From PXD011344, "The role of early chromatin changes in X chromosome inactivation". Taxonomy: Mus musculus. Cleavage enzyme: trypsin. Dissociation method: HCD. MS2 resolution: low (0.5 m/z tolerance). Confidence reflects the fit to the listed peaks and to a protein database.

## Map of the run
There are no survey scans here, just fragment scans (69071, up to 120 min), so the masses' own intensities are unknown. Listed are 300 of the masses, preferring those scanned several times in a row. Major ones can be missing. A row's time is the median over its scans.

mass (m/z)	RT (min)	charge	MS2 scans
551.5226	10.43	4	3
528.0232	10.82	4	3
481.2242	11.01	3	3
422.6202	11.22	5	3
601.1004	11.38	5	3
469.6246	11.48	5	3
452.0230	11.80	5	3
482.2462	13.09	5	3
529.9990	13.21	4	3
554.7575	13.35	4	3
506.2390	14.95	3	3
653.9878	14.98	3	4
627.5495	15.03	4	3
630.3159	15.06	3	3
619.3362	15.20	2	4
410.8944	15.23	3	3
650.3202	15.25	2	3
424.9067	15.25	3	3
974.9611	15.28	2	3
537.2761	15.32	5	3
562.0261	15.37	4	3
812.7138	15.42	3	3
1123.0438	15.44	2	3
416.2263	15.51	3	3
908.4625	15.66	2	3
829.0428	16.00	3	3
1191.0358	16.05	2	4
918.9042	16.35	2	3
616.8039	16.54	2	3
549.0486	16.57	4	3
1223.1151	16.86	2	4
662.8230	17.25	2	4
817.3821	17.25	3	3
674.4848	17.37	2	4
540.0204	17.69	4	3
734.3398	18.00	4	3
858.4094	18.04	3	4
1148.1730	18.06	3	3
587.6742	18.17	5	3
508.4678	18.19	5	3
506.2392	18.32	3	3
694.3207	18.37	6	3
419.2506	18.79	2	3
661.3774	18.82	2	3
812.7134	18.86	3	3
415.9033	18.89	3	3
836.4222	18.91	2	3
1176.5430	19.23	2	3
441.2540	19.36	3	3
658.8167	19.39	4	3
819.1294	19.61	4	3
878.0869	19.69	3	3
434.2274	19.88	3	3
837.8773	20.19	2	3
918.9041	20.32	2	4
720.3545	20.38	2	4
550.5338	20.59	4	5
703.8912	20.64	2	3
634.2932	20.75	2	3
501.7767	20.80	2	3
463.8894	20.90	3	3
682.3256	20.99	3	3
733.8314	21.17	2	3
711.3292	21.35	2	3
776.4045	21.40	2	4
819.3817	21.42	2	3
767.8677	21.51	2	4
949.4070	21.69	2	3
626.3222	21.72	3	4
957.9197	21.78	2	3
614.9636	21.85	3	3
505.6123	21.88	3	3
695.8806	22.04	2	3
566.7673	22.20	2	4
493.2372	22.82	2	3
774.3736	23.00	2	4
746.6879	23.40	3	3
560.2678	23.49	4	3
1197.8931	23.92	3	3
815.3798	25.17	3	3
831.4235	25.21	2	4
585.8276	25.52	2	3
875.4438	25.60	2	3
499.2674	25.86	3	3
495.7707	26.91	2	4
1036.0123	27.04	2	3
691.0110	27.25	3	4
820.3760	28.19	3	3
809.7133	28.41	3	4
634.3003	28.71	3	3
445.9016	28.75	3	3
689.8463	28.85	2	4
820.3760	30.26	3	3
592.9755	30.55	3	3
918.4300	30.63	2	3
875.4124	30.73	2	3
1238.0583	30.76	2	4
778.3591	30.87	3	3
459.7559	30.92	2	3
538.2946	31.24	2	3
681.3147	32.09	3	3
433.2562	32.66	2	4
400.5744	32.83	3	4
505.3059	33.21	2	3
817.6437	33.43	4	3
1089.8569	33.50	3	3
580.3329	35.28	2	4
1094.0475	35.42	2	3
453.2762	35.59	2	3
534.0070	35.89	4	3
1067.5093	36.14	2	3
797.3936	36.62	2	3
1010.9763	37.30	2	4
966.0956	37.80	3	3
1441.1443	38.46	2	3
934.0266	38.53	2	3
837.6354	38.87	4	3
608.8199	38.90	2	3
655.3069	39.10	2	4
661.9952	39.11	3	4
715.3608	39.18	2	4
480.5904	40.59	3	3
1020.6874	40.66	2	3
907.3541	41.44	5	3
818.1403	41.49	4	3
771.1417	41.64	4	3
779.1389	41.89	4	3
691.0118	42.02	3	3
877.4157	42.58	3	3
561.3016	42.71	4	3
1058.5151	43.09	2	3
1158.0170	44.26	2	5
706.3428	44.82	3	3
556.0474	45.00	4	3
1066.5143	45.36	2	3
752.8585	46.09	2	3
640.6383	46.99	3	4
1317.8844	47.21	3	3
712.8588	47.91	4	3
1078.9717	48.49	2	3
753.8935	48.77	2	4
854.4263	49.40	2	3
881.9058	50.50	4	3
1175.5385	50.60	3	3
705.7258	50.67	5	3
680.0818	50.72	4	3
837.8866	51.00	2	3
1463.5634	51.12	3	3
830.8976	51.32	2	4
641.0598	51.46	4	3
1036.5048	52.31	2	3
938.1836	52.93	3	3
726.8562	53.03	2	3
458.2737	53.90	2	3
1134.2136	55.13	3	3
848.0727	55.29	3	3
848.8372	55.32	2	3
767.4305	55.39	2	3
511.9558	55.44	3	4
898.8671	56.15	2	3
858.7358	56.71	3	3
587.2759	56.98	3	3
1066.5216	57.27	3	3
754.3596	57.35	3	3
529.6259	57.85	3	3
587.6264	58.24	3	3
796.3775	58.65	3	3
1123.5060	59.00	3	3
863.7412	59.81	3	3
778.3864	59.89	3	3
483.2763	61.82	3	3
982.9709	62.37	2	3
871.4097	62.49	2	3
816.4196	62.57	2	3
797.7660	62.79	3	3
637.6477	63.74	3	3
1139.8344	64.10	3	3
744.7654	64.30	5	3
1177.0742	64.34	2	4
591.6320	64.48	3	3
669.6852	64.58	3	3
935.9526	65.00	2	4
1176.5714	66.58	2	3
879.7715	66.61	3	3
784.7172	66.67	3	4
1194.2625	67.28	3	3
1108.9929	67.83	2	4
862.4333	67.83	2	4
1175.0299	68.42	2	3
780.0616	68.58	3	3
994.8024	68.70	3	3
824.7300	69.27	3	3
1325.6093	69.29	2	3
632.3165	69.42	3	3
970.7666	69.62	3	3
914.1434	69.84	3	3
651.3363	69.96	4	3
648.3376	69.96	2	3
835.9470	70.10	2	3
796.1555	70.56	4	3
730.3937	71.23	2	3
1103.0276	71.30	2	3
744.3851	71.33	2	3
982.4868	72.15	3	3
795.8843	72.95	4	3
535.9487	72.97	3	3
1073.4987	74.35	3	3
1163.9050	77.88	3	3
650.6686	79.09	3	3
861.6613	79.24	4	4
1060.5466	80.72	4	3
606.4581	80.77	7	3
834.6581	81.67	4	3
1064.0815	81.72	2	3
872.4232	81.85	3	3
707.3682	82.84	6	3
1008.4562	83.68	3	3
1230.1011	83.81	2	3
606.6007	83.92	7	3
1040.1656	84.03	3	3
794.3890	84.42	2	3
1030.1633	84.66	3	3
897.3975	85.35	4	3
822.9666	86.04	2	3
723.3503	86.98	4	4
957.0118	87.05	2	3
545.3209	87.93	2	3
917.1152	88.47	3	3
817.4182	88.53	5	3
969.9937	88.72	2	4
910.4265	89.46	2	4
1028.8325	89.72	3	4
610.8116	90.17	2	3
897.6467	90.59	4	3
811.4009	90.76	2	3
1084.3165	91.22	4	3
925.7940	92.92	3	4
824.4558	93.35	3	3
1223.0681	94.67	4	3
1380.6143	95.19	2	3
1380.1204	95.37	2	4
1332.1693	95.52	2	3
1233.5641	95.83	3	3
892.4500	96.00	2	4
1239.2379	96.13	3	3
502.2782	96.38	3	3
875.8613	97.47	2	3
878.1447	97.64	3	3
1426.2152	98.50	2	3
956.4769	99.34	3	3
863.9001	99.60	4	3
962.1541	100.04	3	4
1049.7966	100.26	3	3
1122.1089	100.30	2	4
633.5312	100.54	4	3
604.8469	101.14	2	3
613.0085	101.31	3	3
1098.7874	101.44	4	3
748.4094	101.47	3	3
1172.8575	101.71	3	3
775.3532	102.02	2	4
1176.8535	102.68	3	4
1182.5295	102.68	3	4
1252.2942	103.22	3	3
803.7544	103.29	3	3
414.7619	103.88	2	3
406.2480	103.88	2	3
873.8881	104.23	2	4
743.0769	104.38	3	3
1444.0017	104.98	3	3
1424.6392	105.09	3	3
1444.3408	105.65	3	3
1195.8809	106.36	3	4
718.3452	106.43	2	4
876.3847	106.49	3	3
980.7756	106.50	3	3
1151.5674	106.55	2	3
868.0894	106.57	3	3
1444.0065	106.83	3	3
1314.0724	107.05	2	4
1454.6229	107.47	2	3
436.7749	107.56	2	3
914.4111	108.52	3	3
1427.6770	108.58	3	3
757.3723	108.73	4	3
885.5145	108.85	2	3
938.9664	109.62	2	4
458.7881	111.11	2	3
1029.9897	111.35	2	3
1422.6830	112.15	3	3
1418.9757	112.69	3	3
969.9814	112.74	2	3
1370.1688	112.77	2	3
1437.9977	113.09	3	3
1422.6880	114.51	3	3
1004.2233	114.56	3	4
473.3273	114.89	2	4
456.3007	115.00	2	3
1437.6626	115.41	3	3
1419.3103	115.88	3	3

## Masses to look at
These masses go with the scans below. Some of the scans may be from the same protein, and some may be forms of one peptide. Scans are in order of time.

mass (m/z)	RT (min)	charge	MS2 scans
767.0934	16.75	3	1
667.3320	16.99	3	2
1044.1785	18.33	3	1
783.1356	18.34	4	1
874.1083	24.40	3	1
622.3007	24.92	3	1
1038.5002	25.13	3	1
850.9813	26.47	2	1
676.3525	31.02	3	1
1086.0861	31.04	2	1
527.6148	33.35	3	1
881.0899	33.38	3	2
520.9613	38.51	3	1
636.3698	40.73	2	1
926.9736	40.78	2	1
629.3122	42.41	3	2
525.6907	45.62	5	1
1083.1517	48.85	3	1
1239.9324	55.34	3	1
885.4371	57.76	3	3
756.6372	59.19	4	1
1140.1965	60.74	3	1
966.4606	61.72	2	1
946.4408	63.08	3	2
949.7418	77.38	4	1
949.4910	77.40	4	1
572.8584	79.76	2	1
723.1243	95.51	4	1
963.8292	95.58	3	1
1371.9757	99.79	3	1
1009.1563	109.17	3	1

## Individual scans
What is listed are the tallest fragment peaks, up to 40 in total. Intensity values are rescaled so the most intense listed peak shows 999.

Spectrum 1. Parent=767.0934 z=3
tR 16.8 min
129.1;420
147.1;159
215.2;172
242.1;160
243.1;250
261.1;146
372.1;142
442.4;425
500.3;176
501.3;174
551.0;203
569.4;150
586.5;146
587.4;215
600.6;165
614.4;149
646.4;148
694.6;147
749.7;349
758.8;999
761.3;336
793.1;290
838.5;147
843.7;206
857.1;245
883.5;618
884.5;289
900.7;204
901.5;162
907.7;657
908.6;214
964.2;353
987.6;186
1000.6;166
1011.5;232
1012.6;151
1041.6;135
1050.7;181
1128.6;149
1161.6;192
Hits:
  KATSLLTQSGLASSAPAKSPGAQK | almost certain
Protein: Ribosomal L1 domain-containing protein 1 (Rsl1d1, Q8BVY0)
Marked peaks: 883.5 = y9; 442.4 = y9++; 129.1 = y1-H2O; 761.3 = precursor-H2O+++; 793.1 = y17++ or b17++; 884.5 = y9 iso1; 857.1 = b18++; 587.4 = y6; 843.7 = y18++; 900.7 = b19++; 551.0 = b11++; 987.6 = b10; 1050.7 = y22++; 500.3 = y5; 600.6 = y13++ or y19+++; 147.1 = y1; 569.4 = y6-H2O; 1128.6 = y12; 614.4 = b6; 586.5 = b12++ or a6; 1041.6 = y11

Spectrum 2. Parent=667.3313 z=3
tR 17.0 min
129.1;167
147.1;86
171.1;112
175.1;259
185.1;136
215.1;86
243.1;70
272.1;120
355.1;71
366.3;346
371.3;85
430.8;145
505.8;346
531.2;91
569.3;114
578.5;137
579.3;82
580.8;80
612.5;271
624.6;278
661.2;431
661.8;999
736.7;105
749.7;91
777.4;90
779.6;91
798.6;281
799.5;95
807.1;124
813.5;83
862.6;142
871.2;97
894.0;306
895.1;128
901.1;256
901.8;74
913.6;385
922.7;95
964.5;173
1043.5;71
Hits:
  ELQDRNALAEEAREAER | almost certain
Protein: Uveal autoantigen with coiled-coil domains and ankyrin repeats (Uaca, Q8CGB3)
Marked peaks: 661.2 = precursor-H2O+++; 913.6 = b16++; 366.3 = y6++; 505.8 = y13+++; 624.6 = y16+++; 175.1 = y1; 430.8 = y7++; 578.5 = y10-H2O++; 531.2 = y9++; 215.1 = a2; 371.3 = b3; 813.5 = b14++; 1043.5 = y9-NH3; 243.1 = b2

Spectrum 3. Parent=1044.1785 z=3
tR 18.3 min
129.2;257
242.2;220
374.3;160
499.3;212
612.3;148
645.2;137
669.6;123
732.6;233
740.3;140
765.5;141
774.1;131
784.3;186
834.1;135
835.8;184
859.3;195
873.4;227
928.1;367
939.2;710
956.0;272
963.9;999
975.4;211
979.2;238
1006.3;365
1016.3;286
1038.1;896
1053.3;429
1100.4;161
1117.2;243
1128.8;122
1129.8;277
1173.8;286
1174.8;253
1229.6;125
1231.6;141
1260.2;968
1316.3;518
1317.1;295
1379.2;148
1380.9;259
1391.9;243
Hits:
  LQKELGDIQGHSRPVNEEPEPSEADAAGR isolated at M+1 | less likely
  LQKELGDIQ[Deamidated]GHSRPVNEEPEPSEADAAGR | less likely
Protein: Sperm antigen with calponin homology and coiled-coil domains 1 (Specc1, A0A0J9YTU3), if the peptide is right
Marked peaks for the leading candidate: 963.9 = y27+++; 1038.1 = precursor-H2O+++; 1316.3 = y25++; 1053.3 = y20++; 1006.3 = y28+++; 1016.3 = b18++; 1173.8 = y22++; 956.0 = y18++; 1380.9 = y26++; 1117.2 = y21++; 873.4 = y9; 242.2 = b2; 499.3 = b4; 784.3 = b7; 374.3 = y4; 612.3 = b5; 669.6 = b6

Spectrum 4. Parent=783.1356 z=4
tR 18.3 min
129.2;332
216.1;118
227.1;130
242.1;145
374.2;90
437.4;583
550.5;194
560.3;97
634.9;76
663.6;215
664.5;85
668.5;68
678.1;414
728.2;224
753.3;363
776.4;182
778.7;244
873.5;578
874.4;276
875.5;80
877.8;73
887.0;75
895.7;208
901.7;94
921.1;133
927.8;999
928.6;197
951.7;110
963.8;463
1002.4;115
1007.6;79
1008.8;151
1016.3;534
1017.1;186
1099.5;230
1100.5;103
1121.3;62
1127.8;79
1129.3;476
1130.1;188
Hits:
  LQKELGDIQGHSRPVNEEPEPSEADAAGR | highly likely
Protein: Sperm antigen with calponin homology and coiled-coil domains 1 (Specc1, A0A0J9YTU3)
Marked peaks: 437.4 = y9++; 873.5 = y9; 1016.3 = b18++; 1129.3 = b20++; 963.8 = y27+++; 678.1 = b18+++; 753.3 = b20+++; 874.4 = y9 iso1; 778.7 = precursor-H2O++++; 1099.5 = y11; 550.5 = y11++; 776.4 = y8; 242.1 = b2; 921.1 = y26+++; 1002.4 = y10; 951.7 = b17++; 1100.5 = y11 iso1; 560.3 = y6; 374.2 = y4; 634.9 = b17+++; 887.0 = b16++

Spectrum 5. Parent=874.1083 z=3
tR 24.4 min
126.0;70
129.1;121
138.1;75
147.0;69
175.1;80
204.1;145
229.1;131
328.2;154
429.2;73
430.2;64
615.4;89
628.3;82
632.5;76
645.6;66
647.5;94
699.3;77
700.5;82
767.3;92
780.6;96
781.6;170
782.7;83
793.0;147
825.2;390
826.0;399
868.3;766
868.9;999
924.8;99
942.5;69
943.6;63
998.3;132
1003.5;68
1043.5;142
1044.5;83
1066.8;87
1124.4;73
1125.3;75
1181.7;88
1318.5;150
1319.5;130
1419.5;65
Hits:
  QMQTHFLALKEHLTNEAATGSHR | almost certain
Protein: Uveal autoantigen with coiled-coil domains and ankyrin repeats (Uaca, Q8CGB3)
Marked peaks: 1043.5 = y10; 998.3 = y18++; 229.1 = y4++; 924.8 = y17++; 780.6 = b13-H2O++; 647.5 = y12++; 767.3 = y14-NH3++ or y14-H2O++; 1066.8 = y19++; 1044.5 = y10 iso1; 628.3 = y6; 175.1 = y1; 699.3 = y7; 942.5 = y9

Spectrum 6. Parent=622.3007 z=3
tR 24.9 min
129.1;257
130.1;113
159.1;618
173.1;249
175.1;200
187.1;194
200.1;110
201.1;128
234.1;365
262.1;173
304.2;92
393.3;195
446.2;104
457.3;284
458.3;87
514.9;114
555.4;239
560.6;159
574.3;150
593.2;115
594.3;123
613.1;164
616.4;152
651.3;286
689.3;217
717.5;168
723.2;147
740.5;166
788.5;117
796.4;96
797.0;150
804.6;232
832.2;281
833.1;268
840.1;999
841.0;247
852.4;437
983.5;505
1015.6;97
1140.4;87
Hits:
  SVAKERDELWSMEER | almost certain
Protein: Centromere-associated protein E (Cenpe, Q6RT24)
Marked peaks: 840.1 = y13++; 159.1 = imm W; 651.3 = y5; 804.6 = y12++; 175.1 = y1; 187.1 = b2; 740.5 = y11++; 560.6 = y13+++; 616.4 = precursor-H2O+++; 514.9 = b9++; 304.2 = y2

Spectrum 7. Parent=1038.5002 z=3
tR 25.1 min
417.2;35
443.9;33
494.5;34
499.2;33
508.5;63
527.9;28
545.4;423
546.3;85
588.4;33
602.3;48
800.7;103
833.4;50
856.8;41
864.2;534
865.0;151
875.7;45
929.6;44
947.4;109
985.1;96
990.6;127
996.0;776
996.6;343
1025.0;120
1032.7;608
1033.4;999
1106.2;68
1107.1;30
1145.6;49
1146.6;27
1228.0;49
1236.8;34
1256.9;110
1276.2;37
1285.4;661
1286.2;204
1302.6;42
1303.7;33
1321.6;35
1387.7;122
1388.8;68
Hits:
  STQREQREPHSFQDLEIENEDLREK | highly likely
Protein: Uveal autoantigen with coiled-coil domains and ankyrin repeats (Uaca, Q8CGB3)
Marked peaks: 1285.4 = b21++; 864.2 = b14++; 545.4 = y4; 1387.7 = y11; 1256.9 = y20++; 985.1 = b16++; 546.3 = y4 iso1; 1388.8 = y11 iso1; 508.5 = b8++; 1145.6 = y9; 602.3 = b5; 1276.2 = b21-H2O++; 443.9 = b7++; 1146.6 = y9 iso1

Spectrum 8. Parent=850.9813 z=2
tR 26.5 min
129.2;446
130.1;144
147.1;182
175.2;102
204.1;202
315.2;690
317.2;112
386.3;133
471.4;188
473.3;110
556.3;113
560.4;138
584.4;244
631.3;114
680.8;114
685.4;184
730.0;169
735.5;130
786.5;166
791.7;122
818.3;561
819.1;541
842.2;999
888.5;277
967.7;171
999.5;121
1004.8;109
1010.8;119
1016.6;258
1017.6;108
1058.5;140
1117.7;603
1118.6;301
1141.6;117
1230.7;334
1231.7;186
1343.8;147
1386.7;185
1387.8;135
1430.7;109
Hits:
  KAASLLTQSGLASSAPAK | almost certain
Protein: a variant or close relative of Ribosomal L1 domain-containing protein 1 (Rsl1d1, Q8BVY0)
Marked peaks: 842.2 = precursor-H2O++; 315.2 = y3; 1117.7 = y12; 129.2 = y1-H2O; 1230.7 = y13; 1118.6 = y12 iso1; 888.5 = y10; 1016.6 = y11; 584.4 = b6; 471.4 = b5; 1231.7 = y13 iso1; 1386.7 = b15; 685.4 = b7; 147.1 = y1; 1343.8 = y14; 560.4 = y6; 1387.8 = b15 iso1; 386.3 = y4; 999.5 = y11-NH3; 1141.6 = b12; 631.3 = y7; 556.3 = a6; 473.3 = y5; 1430.7 = y15; 1017.6 = y11 iso1

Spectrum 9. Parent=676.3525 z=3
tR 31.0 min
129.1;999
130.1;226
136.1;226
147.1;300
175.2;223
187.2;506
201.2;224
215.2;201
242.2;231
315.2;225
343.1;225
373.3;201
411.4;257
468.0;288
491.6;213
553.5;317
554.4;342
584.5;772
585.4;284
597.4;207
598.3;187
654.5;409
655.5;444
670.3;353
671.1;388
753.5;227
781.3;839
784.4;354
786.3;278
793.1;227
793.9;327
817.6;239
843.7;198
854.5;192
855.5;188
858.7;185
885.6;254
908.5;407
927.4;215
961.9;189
Hits:
  KGEPANSQDTNTTVPNLLK | almost certain
Protein: Microtubule-associated serine/threonine-protein kinase 2 (Mast2, Q60592)
Marked peaks: 129.1 = y1-H2O; 584.5 = y5; 187.2 = y3++; 784.4 = y7; 670.3 = precursor-H2O+++; 147.1 = y1; 585.4 = y5 iso1; 885.6 = y8; 242.2 = b5++ or y2-H2O; 343.1 = b7++; 315.2 = b3; 927.4 = b9; 597.4 = b6; 373.3 = y3

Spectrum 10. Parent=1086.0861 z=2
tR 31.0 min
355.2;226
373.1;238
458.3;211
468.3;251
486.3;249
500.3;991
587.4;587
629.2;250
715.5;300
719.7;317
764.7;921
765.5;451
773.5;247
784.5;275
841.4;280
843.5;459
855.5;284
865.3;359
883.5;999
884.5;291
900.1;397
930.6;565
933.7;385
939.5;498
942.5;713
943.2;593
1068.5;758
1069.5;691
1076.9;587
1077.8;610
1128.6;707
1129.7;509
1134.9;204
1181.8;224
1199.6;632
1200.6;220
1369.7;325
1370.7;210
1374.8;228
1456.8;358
Against scan 1, this peptide measures about 128.10 Da lighter. Recurring here: scan 1's y5, y9, y12 and y18++. Shifted by that mass: that scan's b6 to 486.3 (b5 here).
Hits:
  ATSLLTQSGLASSAPAKSPGAQK | almost certain
Protein: Ribosomal L1 domain-containing protein 1 (Rsl1d1, Q8BVY0)
Marked peaks: 883.5 = y9; 500.3 = y5; 1128.6 = y12; 1199.6 = y13; 587.4 = y6 or b6; 1076.9 = precursor-H2O++; 1129.7 = y12 iso1; 843.5 = y18++; 900.1 = y19++; 1456.8 = y16; 1369.7 = y15; 715.5 = y7 or b7; 884.5 = y9 iso1; 841.4 = b9-H2O; 468.3 = b5-H2O; 486.3 = b5; 373.1 = b4; 355.2 = b4-H2O; 458.3 = a5; 1370.7 = y15 iso1

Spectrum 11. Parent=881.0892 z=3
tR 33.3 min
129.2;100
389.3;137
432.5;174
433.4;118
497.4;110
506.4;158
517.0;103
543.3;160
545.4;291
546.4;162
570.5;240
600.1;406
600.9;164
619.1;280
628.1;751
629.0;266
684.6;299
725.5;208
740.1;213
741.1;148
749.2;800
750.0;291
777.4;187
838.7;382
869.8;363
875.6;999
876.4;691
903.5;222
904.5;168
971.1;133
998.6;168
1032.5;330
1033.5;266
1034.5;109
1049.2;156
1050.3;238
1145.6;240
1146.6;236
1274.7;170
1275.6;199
Against scan 7, this peptide measures about 472.23 Da lighter. The peaks in common include that scan's y4 and y9. Shifted by that mass, divided by the ion's charge: scan 7's b14++ to 628.1 (b10++ here), b16++ to 749.2 (b12++ here), b21++ to 1049.2 (b17++ here).
Hits:
  EQREPHSFQDLEIENEDLREK | almost certain
Protein: Uveal autoantigen with coiled-coil domains and ankyrin repeats (Uaca, Q8CGB3)
Marked peaks: 749.2 = b12++; 628.1 = b10++; 869.8 = b14++; 1032.5 = y8; 684.6 = b11++; 545.4 = y4; 1033.5 = y8 iso1; 1145.6 = y9; 570.5 = b9++; 1050.3 = y17++; 903.5 = y7; 777.4 = b6; 1274.7 = y10; 543.3 = b4; 506.4 = b8++; 1049.2 = b17++; 389.3 = b6++; 517.0 = y8++; 129.2 = y1-H2O

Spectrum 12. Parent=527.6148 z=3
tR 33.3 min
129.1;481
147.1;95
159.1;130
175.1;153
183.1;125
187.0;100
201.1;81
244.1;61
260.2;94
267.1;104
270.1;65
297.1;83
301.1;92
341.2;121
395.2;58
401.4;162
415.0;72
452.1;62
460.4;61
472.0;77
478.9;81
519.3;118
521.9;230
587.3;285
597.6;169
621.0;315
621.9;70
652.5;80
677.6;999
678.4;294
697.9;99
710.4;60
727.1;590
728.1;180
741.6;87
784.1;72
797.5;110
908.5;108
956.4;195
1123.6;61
Hits:
  QGQEEIVSLHAEIK | almost certain
Protein: Uveal autoantigen with coiled-coil domains and ankyrin repeats (Uaca, Q8CGB3)
Marked peaks: 727.1 = y13++; 129.1 = y1-H2O; 521.9 = precursor-H2O+++; 797.5 = y7; 147.1 = y1; 260.2 = y2; 297.1 = b3-NH3; 652.5 = b12-H2O++; 460.4 = y4; 710.4 = y6

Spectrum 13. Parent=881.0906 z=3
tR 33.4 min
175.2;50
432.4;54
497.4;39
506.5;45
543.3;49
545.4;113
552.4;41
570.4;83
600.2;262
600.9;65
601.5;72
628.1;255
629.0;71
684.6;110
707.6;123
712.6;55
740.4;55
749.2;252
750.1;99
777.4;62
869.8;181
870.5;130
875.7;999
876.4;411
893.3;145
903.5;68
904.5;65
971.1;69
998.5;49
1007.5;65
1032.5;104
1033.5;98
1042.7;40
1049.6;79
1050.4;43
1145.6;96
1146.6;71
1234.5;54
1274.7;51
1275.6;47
Same precursor as scan 11 and at about the same time. The peaks in common include scan 11's b11++, b12++, b14++, y4, y7, y8, y9 and y10.
Hits:
  EQREPHSFQDLEIENEDLREK | almost certain
Protein: Uveal autoantigen with coiled-coil domains and ankyrin repeats (Uaca, Q8CGB3)
Marked peaks: 628.1 = b10++; 749.2 = b12++; 869.8 = b14++; 545.4 = y4; 684.6 = b11++; 1032.5 = y8; 1145.6 = y9; 570.4 = b9++; 1146.6 = y9 iso1; 903.5 = y7; 777.4 = b6; 432.4 = y3; 1274.7 = y10; 543.3 = b4; 1275.6 = y10 iso1; 506.5 = b8++

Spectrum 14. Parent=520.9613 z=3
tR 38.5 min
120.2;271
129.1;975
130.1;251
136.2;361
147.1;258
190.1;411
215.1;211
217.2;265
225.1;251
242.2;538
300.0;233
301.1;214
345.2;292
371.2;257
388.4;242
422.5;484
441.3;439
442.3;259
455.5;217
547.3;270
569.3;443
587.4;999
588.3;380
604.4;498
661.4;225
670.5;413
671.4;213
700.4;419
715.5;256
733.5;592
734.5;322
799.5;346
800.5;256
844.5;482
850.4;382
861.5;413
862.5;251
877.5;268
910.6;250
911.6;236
Hits:
  KELDTIQECIKLK | almost certain
Protein: Uveal autoantigen with coiled-coil domains and ankyrin repeats (Uaca, Q8CGB3)
Marked peaks: 587.4 = b5 or b10++; 129.1 = y1-H2O; 733.5 = y6; 242.2 = y2-H2O; 604.4 = y5; 569.3 = b5-H2O; 700.4 = b6; 861.5 = y7; 734.5 = y6 iso1; 147.1 = y1; 371.2 = b3; 862.5 = y7 iso1; 388.4 = y3

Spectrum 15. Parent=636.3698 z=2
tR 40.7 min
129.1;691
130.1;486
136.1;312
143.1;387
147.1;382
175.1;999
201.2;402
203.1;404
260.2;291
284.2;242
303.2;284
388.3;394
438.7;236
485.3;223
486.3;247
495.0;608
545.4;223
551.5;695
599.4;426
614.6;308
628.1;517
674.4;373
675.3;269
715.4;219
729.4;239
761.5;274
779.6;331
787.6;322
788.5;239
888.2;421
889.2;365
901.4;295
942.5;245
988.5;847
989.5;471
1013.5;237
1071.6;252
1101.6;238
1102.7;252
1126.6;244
Hits:
  GLLSNLELEKR | almost certain
Protein: Centromere-associated protein E (Cenpe, Q6RT24)
Marked peaks: 175.1 = y1; 988.5 = y8; 551.5 = y9++; 495.0 = y8++; 989.5 = y8 iso1; 143.1 = a2; 674.4 = y5; 787.6 = y6; 901.4 = y7; 303.2 = y2; 284.2 = b3; 1101.6 = y9; 545.4 = y4; 485.3 = b5

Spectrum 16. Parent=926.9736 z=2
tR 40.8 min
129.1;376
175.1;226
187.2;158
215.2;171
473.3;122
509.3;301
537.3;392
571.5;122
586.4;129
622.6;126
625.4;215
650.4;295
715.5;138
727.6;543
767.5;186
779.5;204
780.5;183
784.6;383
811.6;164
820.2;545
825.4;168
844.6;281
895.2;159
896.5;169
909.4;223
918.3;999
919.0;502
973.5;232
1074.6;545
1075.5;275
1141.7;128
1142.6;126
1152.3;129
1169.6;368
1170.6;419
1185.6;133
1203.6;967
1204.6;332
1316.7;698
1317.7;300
Hits:
  TLANHLETEEELNLAR | almost certain
Protein: Centromere-associated protein E (Cenpe, Q6RT24)
Marked peaks: 918.3 = precursor-H2O++; 1203.6 = y10; 1316.7 = y11; 820.2 = y14++; 1074.6 = y9; 727.6 = y12++; 537.3 = b5; 784.6 = y13++; 1204.6 = y10 iso1; 509.3 = a5; 1317.7 = y11 iso1; 650.4 = b6; 844.6 = y7; 1075.5 = y9 iso1; 973.5 = y8; 175.1 = y1; 779.5 = b7; 215.2 = b2; 187.2 = a2; 715.5 = y6; 1185.6 = y10-H2O; 586.4 = y5; 473.3 = y4

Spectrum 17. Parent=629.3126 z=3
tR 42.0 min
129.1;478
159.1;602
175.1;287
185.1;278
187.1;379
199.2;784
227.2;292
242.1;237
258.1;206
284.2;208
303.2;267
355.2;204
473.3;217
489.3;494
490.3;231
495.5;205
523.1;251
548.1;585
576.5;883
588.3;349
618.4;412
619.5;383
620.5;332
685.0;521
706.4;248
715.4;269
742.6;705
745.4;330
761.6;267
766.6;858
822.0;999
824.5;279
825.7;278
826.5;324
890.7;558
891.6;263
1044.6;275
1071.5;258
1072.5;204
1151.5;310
Hits:
  LLQYNCPTEHVDLQGR | almost certain
Protein: Uveal autoantigen with coiled-coil domains and ankyrin repeats (Uaca, Q8CGB3)
Marked peaks: 576.5 = y10++; 766.6 = y13++; 199.2 = a2; 685.0 = y12++; 588.3 = y5; 1151.5 = y10; 227.2 = b2; 175.1 = y1; 824.5 = y7; 473.3 = y4; 355.2 = b3

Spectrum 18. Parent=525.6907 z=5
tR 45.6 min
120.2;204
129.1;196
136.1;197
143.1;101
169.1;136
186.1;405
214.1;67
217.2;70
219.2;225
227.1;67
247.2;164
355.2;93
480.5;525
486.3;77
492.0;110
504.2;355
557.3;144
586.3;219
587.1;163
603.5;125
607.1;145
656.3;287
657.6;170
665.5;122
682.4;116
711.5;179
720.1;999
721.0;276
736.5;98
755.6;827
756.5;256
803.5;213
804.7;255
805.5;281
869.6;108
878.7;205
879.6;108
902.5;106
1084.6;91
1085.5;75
Hits:
  NVSRLEAVFVAPEKHEKELMGLK | highly likely
Protein: Uveal autoantigen with coiled-coil domains and ankyrin repeats (Uaca, Q8CGB3)
Marked peaks: 720.1 = y12++; 755.6 = y13++; 480.5 = y12+++; 186.1 = a2; 504.2 = y13+++; 804.7 = y21+++ or y14++; 586.3 = y15+++; 878.7 = y15++; 120.2 = imm F; 129.1 = y1-H2O; 607.1 = y10++; 682.4 = b6-NH3; 869.6 = b8; 1084.6 = y9; 1085.5 = y9 iso1; 214.1 = b2

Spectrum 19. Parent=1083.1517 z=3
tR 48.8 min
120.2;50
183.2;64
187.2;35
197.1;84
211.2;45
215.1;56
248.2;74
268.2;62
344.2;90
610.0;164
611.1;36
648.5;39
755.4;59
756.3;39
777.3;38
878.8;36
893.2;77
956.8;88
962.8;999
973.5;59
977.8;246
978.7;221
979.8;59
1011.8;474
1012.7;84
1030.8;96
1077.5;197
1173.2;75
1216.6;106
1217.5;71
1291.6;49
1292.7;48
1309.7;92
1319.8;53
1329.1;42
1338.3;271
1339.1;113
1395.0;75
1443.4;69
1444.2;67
Hits:
  ITFPLGGESGTSQSEDSASSSSEDIEERDTK isolated at M+1 | highly likely
Protein: NKAP domain containing 1 (Nkapd1, E9PUQ3)
Marked peaks: 962.8 = y28+++; 1011.8 = y29+++; 1338.3 = y26++; 977.8 = y18-H2O++ or y18-NH3++; 1216.6 = y23++; 1309.7 = y25++; 344.2 = b3-H2O; 956.8 = y28-H2O+++ or y28-NH3+++; 197.1 = b2-H2O; 1395.0 = y27++; 1173.2 = y22++; 248.2 = y2; 215.1 = b2; 120.2 = imm F; 1329.1 = y26-H2O++; 648.5 = y5; 777.3 = y6; 878.8 = y16++; 187.2 = a2

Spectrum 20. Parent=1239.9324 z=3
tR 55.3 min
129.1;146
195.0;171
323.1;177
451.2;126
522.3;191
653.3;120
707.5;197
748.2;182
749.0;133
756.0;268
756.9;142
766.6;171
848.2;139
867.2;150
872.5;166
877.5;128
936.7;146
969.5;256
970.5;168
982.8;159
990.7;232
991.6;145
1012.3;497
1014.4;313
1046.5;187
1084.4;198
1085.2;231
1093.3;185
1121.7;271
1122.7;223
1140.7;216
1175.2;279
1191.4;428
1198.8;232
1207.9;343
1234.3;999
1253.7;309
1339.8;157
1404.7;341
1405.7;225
Hits:
  GHQQAQDTSMISEQDSQLLSKPLTCGGGSGIVQSTK isolated at M+1 | more likely than not
  GHQQAQ[Deamidated]DTSMISEQDSQLLSKPLTCGGGSGIVQSTK | less likely
Protein: Centromere-associated protein E (Cenpe, Q6RT24), if the peptide is right
Marked peaks for the leading candidate: 1404.7 = y15; 1175.2 = y34+++; 990.7 = y11; 1405.7 = y15 iso1; 1084.4 = b10; 707.5 = b13++; 522.3 = b5; 1093.3 = y12 or b20++; 748.2 = b7-NH3; 323.1 = b3; 195.0 = b2; 872.5 = b16++; 867.2 = y18++; 129.1 = y1-H2O; 936.7 = b17++; 991.6 = y11 iso1; 451.2 = b4

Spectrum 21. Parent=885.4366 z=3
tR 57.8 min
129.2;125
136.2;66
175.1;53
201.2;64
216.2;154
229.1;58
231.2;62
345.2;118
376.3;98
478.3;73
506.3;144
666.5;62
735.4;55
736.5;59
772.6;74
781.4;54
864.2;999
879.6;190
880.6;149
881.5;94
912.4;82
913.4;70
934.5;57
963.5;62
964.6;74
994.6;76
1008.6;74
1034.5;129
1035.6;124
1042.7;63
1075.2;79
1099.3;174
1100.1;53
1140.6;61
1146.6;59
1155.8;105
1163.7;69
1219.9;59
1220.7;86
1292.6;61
Hits:
  SQELGGQQDHQDLALTSDELLKQT | highly likely
Protein: Microtubule-associated serine/threonine-protein kinase 2 (Mast2, Q60592)
Marked peaks: 879.6 = precursor-H2O+++; 1099.3 = y20++; 216.2 = b2; 1034.5 = y9; 345.2 = b3; 1155.8 = y21++; 376.3 = y3; 666.5 = y12++; 231.2 = y2-NH3; 1146.6 = y21-H2O++

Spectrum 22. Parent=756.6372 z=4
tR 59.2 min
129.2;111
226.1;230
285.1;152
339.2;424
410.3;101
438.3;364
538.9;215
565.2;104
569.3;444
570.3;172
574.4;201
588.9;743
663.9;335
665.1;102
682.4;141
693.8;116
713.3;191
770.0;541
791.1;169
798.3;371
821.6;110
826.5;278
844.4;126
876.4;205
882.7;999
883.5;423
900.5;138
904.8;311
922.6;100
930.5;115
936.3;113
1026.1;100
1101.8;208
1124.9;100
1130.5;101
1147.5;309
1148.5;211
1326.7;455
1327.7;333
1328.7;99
Hits:
  QKVTEECEEAIPQLVPIGETPDKENVK | highly likely
Protein: Ribosomal L1 domain-containing protein 1 (Rsl1d1, Q8BVY0)
Marked peaks: 882.7 = y16++; 588.9 = y16+++; 770.0 = y14++; 1326.7 = y12; 569.3 = b5-NH3; 339.2 = b3-NH3; 663.9 = y12++; 1327.7 = y12 iso1; 1147.5 = b10; 538.9 = b9++; 1148.5 = b10 iso1; 574.4 = b10++; 713.3 = y13++; 570.3 = b5-NH3 iso1; 791.1 = b14-H2O++; 930.5 = y8; 129.2 = b2++ or y1-H2O; 1130.5 = b10-NH3

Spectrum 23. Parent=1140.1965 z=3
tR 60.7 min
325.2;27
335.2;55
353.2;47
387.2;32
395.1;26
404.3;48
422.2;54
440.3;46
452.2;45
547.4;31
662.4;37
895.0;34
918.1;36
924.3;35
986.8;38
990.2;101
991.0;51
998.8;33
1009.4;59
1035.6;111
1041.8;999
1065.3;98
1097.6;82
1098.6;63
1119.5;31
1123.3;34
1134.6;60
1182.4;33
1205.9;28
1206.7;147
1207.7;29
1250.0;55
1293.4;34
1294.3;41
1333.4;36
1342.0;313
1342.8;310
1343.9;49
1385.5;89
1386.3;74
Hits:
  [Gln->pyro-Glu]-QDAPGPTSPSSPTAVASTQSAEWNKYDDRLMK | highly likely
Protein: Uveal autoantigen with coiled-coil domains and ankyrin repeats (Uaca, Q8CGB3)
Marked peaks: 1342.0 = y24++; 1035.6 = y29-H2O+++ or y29-NH3+++; 990.2 = y27+++; 1065.3 = y30+++; 1385.5 = y25++; 1097.6 = y31-H2O+++ or y31-NH3+++; 1250.0 = y22++; 452.2 = b5; 986.8 = y16++; 662.4 = y5; 1293.4 = y23++; 895.0 = y24+++; 547.4 = y4; 395.1 = b4

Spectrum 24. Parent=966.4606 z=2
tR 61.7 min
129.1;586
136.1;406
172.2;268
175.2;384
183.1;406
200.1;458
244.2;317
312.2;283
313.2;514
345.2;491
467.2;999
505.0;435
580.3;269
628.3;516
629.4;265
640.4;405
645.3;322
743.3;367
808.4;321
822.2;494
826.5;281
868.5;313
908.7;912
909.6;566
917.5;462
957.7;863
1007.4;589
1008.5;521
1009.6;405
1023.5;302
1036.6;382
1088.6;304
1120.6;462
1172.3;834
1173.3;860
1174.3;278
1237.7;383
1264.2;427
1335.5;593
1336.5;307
Hits:
  QALNGLSQLTYSSGS[Phospho]PTK | more likely than not
Protein: Uveal autoantigen with coiled-coil domains and ankyrin repeats (Uaca, Q8CGB3), if the peptide is right
Marked peaks: 467.2 = b5-NH3; 957.7 = precursor-H2O++; 1335.5 = y12; 1007.4 = y9; 129.1 = y1-H2O; 313.2 = b3; 345.2 = y3; 1120.6 = y10; 917.5 = precursor-H3PO4++; 200.1 = b2; 136.1 = imm Y; 183.1 = b2-NH3; 1237.7 = y12-H3PO4; 743.3 = y7; 645.3 = y7-H3PO4; 808.4 = y8-H3PO4; 1336.5 = y12 iso1; 580.3 = b6-NH3; 172.2 = a2

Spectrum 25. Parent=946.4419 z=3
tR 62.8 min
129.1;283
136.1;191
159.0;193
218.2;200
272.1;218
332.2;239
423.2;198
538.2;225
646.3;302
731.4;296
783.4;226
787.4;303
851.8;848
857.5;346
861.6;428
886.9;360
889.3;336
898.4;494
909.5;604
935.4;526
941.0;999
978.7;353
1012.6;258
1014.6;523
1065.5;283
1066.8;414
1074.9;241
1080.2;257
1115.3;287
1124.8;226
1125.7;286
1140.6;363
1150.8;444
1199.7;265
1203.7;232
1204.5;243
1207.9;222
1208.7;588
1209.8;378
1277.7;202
Hits:
  TALHDAAM[Oxidation]ADCPSSIQLLCD[Dehydrated]HGASVNAK | less likely
  TALHDAAM[Oxidation]ADCPSS[Dehydrated]IQLLCDHGASVNAK | less likely
  TALHDAAM[Oxidation]ADCPS[Dehydrated]SIQLLCDHGASVNAK | less likely
The peaks do not settle the modification site.
Protein: a variant or close relative of Uveal autoantigen with coiled-coil domains and ankyrin repeats (Uaca, Q8CGB3), if the peptide is right
Marked peaks for the leading candidate: 851.8 = y25+++; 898.4 = b9; 1150.8 = y23++; 861.6 = y17++; 889.3 = y26+++; 646.3 = y7; 731.4 = b21+++; 1115.3 = y22++; 129.1 = y1-H2O; 332.2 = y3; 783.4 = y8; 1124.8 = b22++; 538.2 = b5; 1207.9 = y24++; 218.2 = y2; 423.2 = b4

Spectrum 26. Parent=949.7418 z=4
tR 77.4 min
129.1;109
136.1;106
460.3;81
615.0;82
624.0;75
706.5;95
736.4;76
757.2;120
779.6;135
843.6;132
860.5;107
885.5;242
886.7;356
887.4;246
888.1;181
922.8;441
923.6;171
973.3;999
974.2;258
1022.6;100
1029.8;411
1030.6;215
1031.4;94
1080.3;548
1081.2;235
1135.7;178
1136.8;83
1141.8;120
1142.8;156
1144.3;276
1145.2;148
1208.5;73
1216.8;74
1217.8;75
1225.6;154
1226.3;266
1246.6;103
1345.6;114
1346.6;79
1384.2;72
Hits:
  SLKETTEQLSEVYQTLTASQ[Deamidated]SVVHLHPTVQPSTR | less likely
  SLKETTEQLSEVYQTLTASQSVVHLHPTVQPSTR isolated at M+1 | less likely
  SLKETTEQLSEVYQ[Deamidated]TLTASQSVVHLHPTVQPSTR | less likely
  SLKETTEQLSEVYQTLTASQSVVHLHPTVQ[Deamidated]PSTR | less likely
Protein: Centromere-associated protein E (Cenpe, Q6RT24)
Marked peaks for the leading candidate: 973.3 = y18++; 1080.3 = y29+++ or y20++; 922.8 = y17++ or y25+++; 1029.8 = y19++; 1226.3 = y22++; 887.4 = y16++; 885.5 = y8; 1135.7 = y10; 779.6 = y14++; 1345.6 = b12; 136.1 = imm Y; 1246.6 = b11; 1022.6 = y9; 1136.8 = y10 iso1; 460.3 = y4; 1346.6 = b12 iso1; 736.4 = y13++; 624.0 = b11++; 1384.2 = y25++

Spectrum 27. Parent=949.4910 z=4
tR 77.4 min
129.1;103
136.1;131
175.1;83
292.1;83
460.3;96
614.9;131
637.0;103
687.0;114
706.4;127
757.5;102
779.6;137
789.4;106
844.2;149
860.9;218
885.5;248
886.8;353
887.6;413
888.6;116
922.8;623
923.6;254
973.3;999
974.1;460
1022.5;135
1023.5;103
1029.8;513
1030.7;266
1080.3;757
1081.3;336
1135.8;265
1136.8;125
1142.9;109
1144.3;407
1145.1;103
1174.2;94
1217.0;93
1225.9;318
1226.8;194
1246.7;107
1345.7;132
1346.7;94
Hits:
  SLKETTEQLSEVYQTLTASQSVVHLHPTVQPSTR | almost certain
Protein: Centromere-associated protein E (Cenpe, Q6RT24)
Marked peaks: 973.3 = y18++; 1080.3 = y20++; 922.8 = y17++ or y25+++; 1029.8 = y19++; 1144.3 = y21++; 1225.9 = y22++; 885.5 = y8; 779.6 = y14++; 1022.5 = y9; 1345.7 = b12; 136.1 = imm Y; 1246.7 = b11; 789.4 = b7; 1023.5 = y9 iso1; 637.0 = y11++; 460.3 = y4; 1346.7 = b12 iso1; 1174.2 = b32+++; 175.1 = y1

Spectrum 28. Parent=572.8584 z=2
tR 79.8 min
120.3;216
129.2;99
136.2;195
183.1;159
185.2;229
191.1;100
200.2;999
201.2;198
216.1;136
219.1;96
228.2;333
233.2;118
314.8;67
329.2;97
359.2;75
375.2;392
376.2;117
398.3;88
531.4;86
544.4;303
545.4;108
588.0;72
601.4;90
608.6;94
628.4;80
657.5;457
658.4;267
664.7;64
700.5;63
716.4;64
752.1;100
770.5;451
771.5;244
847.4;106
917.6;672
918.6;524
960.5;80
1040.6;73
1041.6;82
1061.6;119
Hits:
  NLFILGQVIK | almost certain
Protein: Centromere-associated protein E (Cenpe, Q6RT24)
Marked peaks: 200.2 = a2; 917.6 = y8; 657.5 = y6; 770.5 = y7; 375.2 = b3; 228.2 = b2; 544.4 = y5; 658.4 = b6; 771.5 = y7 iso1; 120.3 = imm F; 376.2 = b3 iso1; 545.4 = y5 iso1; 129.2 = y1-H2O; 329.2 = y6++; 601.4 = b5; 359.2 = y3

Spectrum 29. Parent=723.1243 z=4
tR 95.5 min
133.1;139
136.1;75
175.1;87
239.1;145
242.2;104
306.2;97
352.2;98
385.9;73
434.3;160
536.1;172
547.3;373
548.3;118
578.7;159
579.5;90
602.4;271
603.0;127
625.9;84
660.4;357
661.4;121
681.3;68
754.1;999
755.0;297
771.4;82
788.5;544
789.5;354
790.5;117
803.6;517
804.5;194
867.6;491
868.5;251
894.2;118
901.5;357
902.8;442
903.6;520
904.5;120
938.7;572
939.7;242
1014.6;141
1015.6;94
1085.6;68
Hits:
  THLLSAAQGHMDEDVQAALLQIIQMR | almost certain
Protein: Uveal autoantigen with coiled-coil domains and ankyrin repeats (Uaca, Q8CGB3)
Marked peaks: 754.1 = b14++; 938.7 = b18++; 788.5 = y6; 803.6 = b15++; 867.6 = b16++; 902.8 = b17++; 547.3 = y4; 660.4 = y5; 901.5 = y7; 789.5 = y6 iso1; 602.4 = b17+++; 536.1 = b15+++; 434.3 = y3; 578.7 = b16+++ or y10++; 239.1 = b2; 1014.6 = y8; 661.4 = y5 iso1; 548.3 = y4 iso1; 352.2 = b3; 306.2 = y2; 1015.6 = y8 iso1; 175.1 = y1; 771.4 = y6-NH3; 385.9 = y6-H2O++; 1085.6 = y9

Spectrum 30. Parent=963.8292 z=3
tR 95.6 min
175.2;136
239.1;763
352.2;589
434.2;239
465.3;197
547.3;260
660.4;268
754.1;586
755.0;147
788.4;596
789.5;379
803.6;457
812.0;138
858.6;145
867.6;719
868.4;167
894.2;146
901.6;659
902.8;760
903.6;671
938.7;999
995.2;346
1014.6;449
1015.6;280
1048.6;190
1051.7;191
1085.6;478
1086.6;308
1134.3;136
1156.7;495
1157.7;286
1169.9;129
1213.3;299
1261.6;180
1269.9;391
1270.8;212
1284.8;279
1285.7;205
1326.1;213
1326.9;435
Same neutral mass as scan 29, at another charge and at about the same time. Recurring here: that scan's y1, y3, y4, y5, y6, y7, y8 and y9.
Hits:
  THLLSAAQGHMDEDVQAALLQIIQMR | almost certain
Protein: Uveal autoantigen with coiled-coil domains and ankyrin repeats (Uaca, Q8CGB3)
Marked peaks: 938.7 = b18++; 239.1 = b2; 902.8 = b17++; 867.6 = b16++; 901.6 = y7; 788.4 = y6; 352.2 = b3; 754.1 = b14++; 1156.7 = y10; 1085.6 = y9; 803.6 = b15++; 1014.6 = y8; 1269.9 = y23++; 789.5 = y6 iso1; 995.2 = b19++; 1086.6 = y9 iso1; 1213.3 = y22++; 1157.7 = y10 iso1; 1015.6 = y8 iso1; 1284.8 = y11; 660.4 = y5; 547.3 = y4; 434.2 = y3; 1326.1 = y24++; 1285.7 = y11 iso1; 465.3 = b4; 1051.7 = b20++; 894.2 = b17-H2O++ or b17-NH3++; 858.6 = b16-H2O++; 175.2 = y1; 1134.3 = y20++; 1169.9 = y21++

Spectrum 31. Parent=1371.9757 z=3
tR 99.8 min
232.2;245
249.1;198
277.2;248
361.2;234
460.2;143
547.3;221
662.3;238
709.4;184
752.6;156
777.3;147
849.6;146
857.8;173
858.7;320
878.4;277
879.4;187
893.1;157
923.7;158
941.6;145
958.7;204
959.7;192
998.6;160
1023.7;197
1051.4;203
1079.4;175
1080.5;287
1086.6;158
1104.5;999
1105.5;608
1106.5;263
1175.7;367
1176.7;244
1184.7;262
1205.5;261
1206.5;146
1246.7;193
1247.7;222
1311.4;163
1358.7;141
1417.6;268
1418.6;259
Hits:
  YIVSQLGLTRDPLEEMAQLSSYDSPDTPETDDSVEGR | almost certain
Protein: Microtubule-associated serine/threonine-protein kinase 2 (Mast2, Q60592)
Marked peaks: 1104.5 = y10; 1105.5 = y10 iso1; 878.4 = y8; 1417.6 = y13; 1205.5 = y11; 1418.6 = y13 iso1; 277.2 = b2; 232.2 = y2; 662.3 = y6; 361.2 = y3; 547.3 = y5; 249.1 = a2; 1246.7 = b11; 879.4 = y8 iso1; 709.4 = y13++; 1079.4 = b19++; 923.7 = b16++; 777.3 = y7; 1206.5 = y11 iso1; 460.2 = y4

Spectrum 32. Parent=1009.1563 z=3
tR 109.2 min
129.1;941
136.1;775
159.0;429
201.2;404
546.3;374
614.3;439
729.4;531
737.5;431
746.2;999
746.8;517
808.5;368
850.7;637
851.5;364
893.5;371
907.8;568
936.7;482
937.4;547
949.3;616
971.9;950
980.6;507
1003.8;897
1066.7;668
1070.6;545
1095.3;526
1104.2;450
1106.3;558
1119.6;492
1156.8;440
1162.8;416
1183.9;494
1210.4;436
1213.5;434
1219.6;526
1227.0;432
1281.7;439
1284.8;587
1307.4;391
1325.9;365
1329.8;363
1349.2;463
Hits:
  LSQEMDLHIEEMLKDFSENDFLTIK | highly likely
Protein: Centromere-associated protein E (Cenpe, Q6RT24)
Marked peaks: 129.1 = y1-H2O; 1066.7 = y9; 850.7 = y7 or y14++; 1284.8 = y21++; 1219.6 = y20++; 980.6 = b16++; 1349.2 = y22++; 1213.5 = y10; 201.2 = b2

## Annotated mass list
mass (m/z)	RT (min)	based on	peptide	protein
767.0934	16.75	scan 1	KATSLLTQSGLASSAPAKSPGAQK	Rsl1d1
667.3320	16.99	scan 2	ELQDRNALAEEAREAER	Uaca
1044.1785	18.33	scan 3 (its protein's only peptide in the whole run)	LQKELGDIQGHSRPVNEEPEPSEADAAGR isolated at M+1 (only a guess)	Specc1, if the peptide is right (rests on one peptide)
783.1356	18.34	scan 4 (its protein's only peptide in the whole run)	LQKELGDIQGHSRPVNEEPEPSEADAAGR	Specc1 (rests on one peptide)
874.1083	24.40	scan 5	QMQTHFLALKEHLTNEAATGSHR	Uaca
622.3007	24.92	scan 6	SVAKERDELWSMEER	Cenpe
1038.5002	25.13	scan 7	STQREQREPHSFQDLEIENEDLREK	Uaca
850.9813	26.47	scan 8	KAASLLTQSGLASSAPAK	a variant or close relative of Rsl1d1
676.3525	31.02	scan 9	KGEPANSQDTNTTVPNLLK	Mast2
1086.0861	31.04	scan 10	ATSLLTQSGLASSAPAKSPGAQK	Rsl1d1
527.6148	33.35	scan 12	QGQEEIVSLHAEIK	Uaca
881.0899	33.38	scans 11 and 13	EQREPHSFQDLEIENEDLREK	Uaca
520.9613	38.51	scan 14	KELDTIQECIKLK	Uaca
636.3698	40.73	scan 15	GLLSNLELEKR	Cenpe
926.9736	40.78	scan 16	TLANHLETEEELNLAR	Cenpe
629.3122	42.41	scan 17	LLQYNCPTEHVDLQGR	Uaca
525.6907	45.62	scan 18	NVSRLEAVFVAPEKHEKELMGLK	Uaca
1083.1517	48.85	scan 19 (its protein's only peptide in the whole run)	ITFPLGGESGTSQSEDSASSSSEDIEERDTK isolated at M+1	Nkapd1 (rests on one peptide)
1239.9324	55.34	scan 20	GHQQAQDTSMISEQDSQLLSKPLTCGGGSGIVQSTK isolated at M+1 (uncertain)	Cenpe, if the peptide is right
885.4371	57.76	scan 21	SQELGGQQDHQDLALTSDELLKQT	Mast2
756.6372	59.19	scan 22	QKVTEECEEAIPQLVPIGETPDKENVK	Rsl1d1
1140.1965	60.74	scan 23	[Gln->pyro-Glu]-QDAPGPTSPSSPTAVASTQSAEWNKYDDRLMK	Uaca
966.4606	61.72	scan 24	QALNGLSQLTYSSGS[Phospho]PTK (uncertain)	Uaca, if the peptide is right
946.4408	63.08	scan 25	TALHDAAM[Oxidation]ADCPSSIQLLCD[Dehydrated]HGASVNAK (only a guess)	a variant or close relative of Uaca, if the peptide is right
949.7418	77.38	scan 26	SLKETTEQLSEVYQTLTASQ[Deamidated]SVVHLHPTVQPSTR (modification uncertain)	Cenpe
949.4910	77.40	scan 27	SLKETTEQLSEVYQTLTASQSVVHLHPTVQPSTR	Cenpe
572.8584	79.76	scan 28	NLFILGQVIK	Cenpe
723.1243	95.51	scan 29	THLLSAAQGHMDEDVQAALLQIIQMR	Uaca
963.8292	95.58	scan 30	THLLSAAQGHMDEDVQAALLQIIQMR	Uaca
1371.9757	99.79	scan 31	YIVSQLGLTRDPLEEMAQLSSYDSPDTPETDDSVEGR	Mast2
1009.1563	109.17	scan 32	LSQEMDLHIEEMLKDFSENDFLTIK	Cenpe

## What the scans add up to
- Scans 1, 8, 10 and 22: 4 peptides of Ribosomal L1 domain-containing protein 1 (Rsl1d1, Q8BVY0) or of its close relatives.
- Scans 2, 5, 7, 11, 12, 13, 14, 17, 18, 23, 29 and 30: 10 peptides of Uveal autoantigen with coiled-coil domains and ankyrin repeats (Uaca, Q8CGB3). These scans cover residues 11-42, 122-137, 290-314, 520-542, 797-819, 957-970, 974-986, 1045-1061 and 1381-1406 of its 1411 residues. Scans 24 and 25 may belong here too.
- Scans 6, 15, 16, 26, 27, 28 and 32: 6 peptides of Centromere-associated protein E (Cenpe, Q6RT24). These scans cover residues 261-270, 711-721, 1369-1384, 1584-1598, 2066-2090 and 2169-2202 of its 2474 residues. Scan 20 may belong here too.
- Scans 9, 21 and 31: 3 peptides of Microtubule-associated serine/threonine-protein kinase 2 (Mast2, Q60592). These scans cover residues 402-438, 1613-1631 and 1711-1734 of its 1734 residues.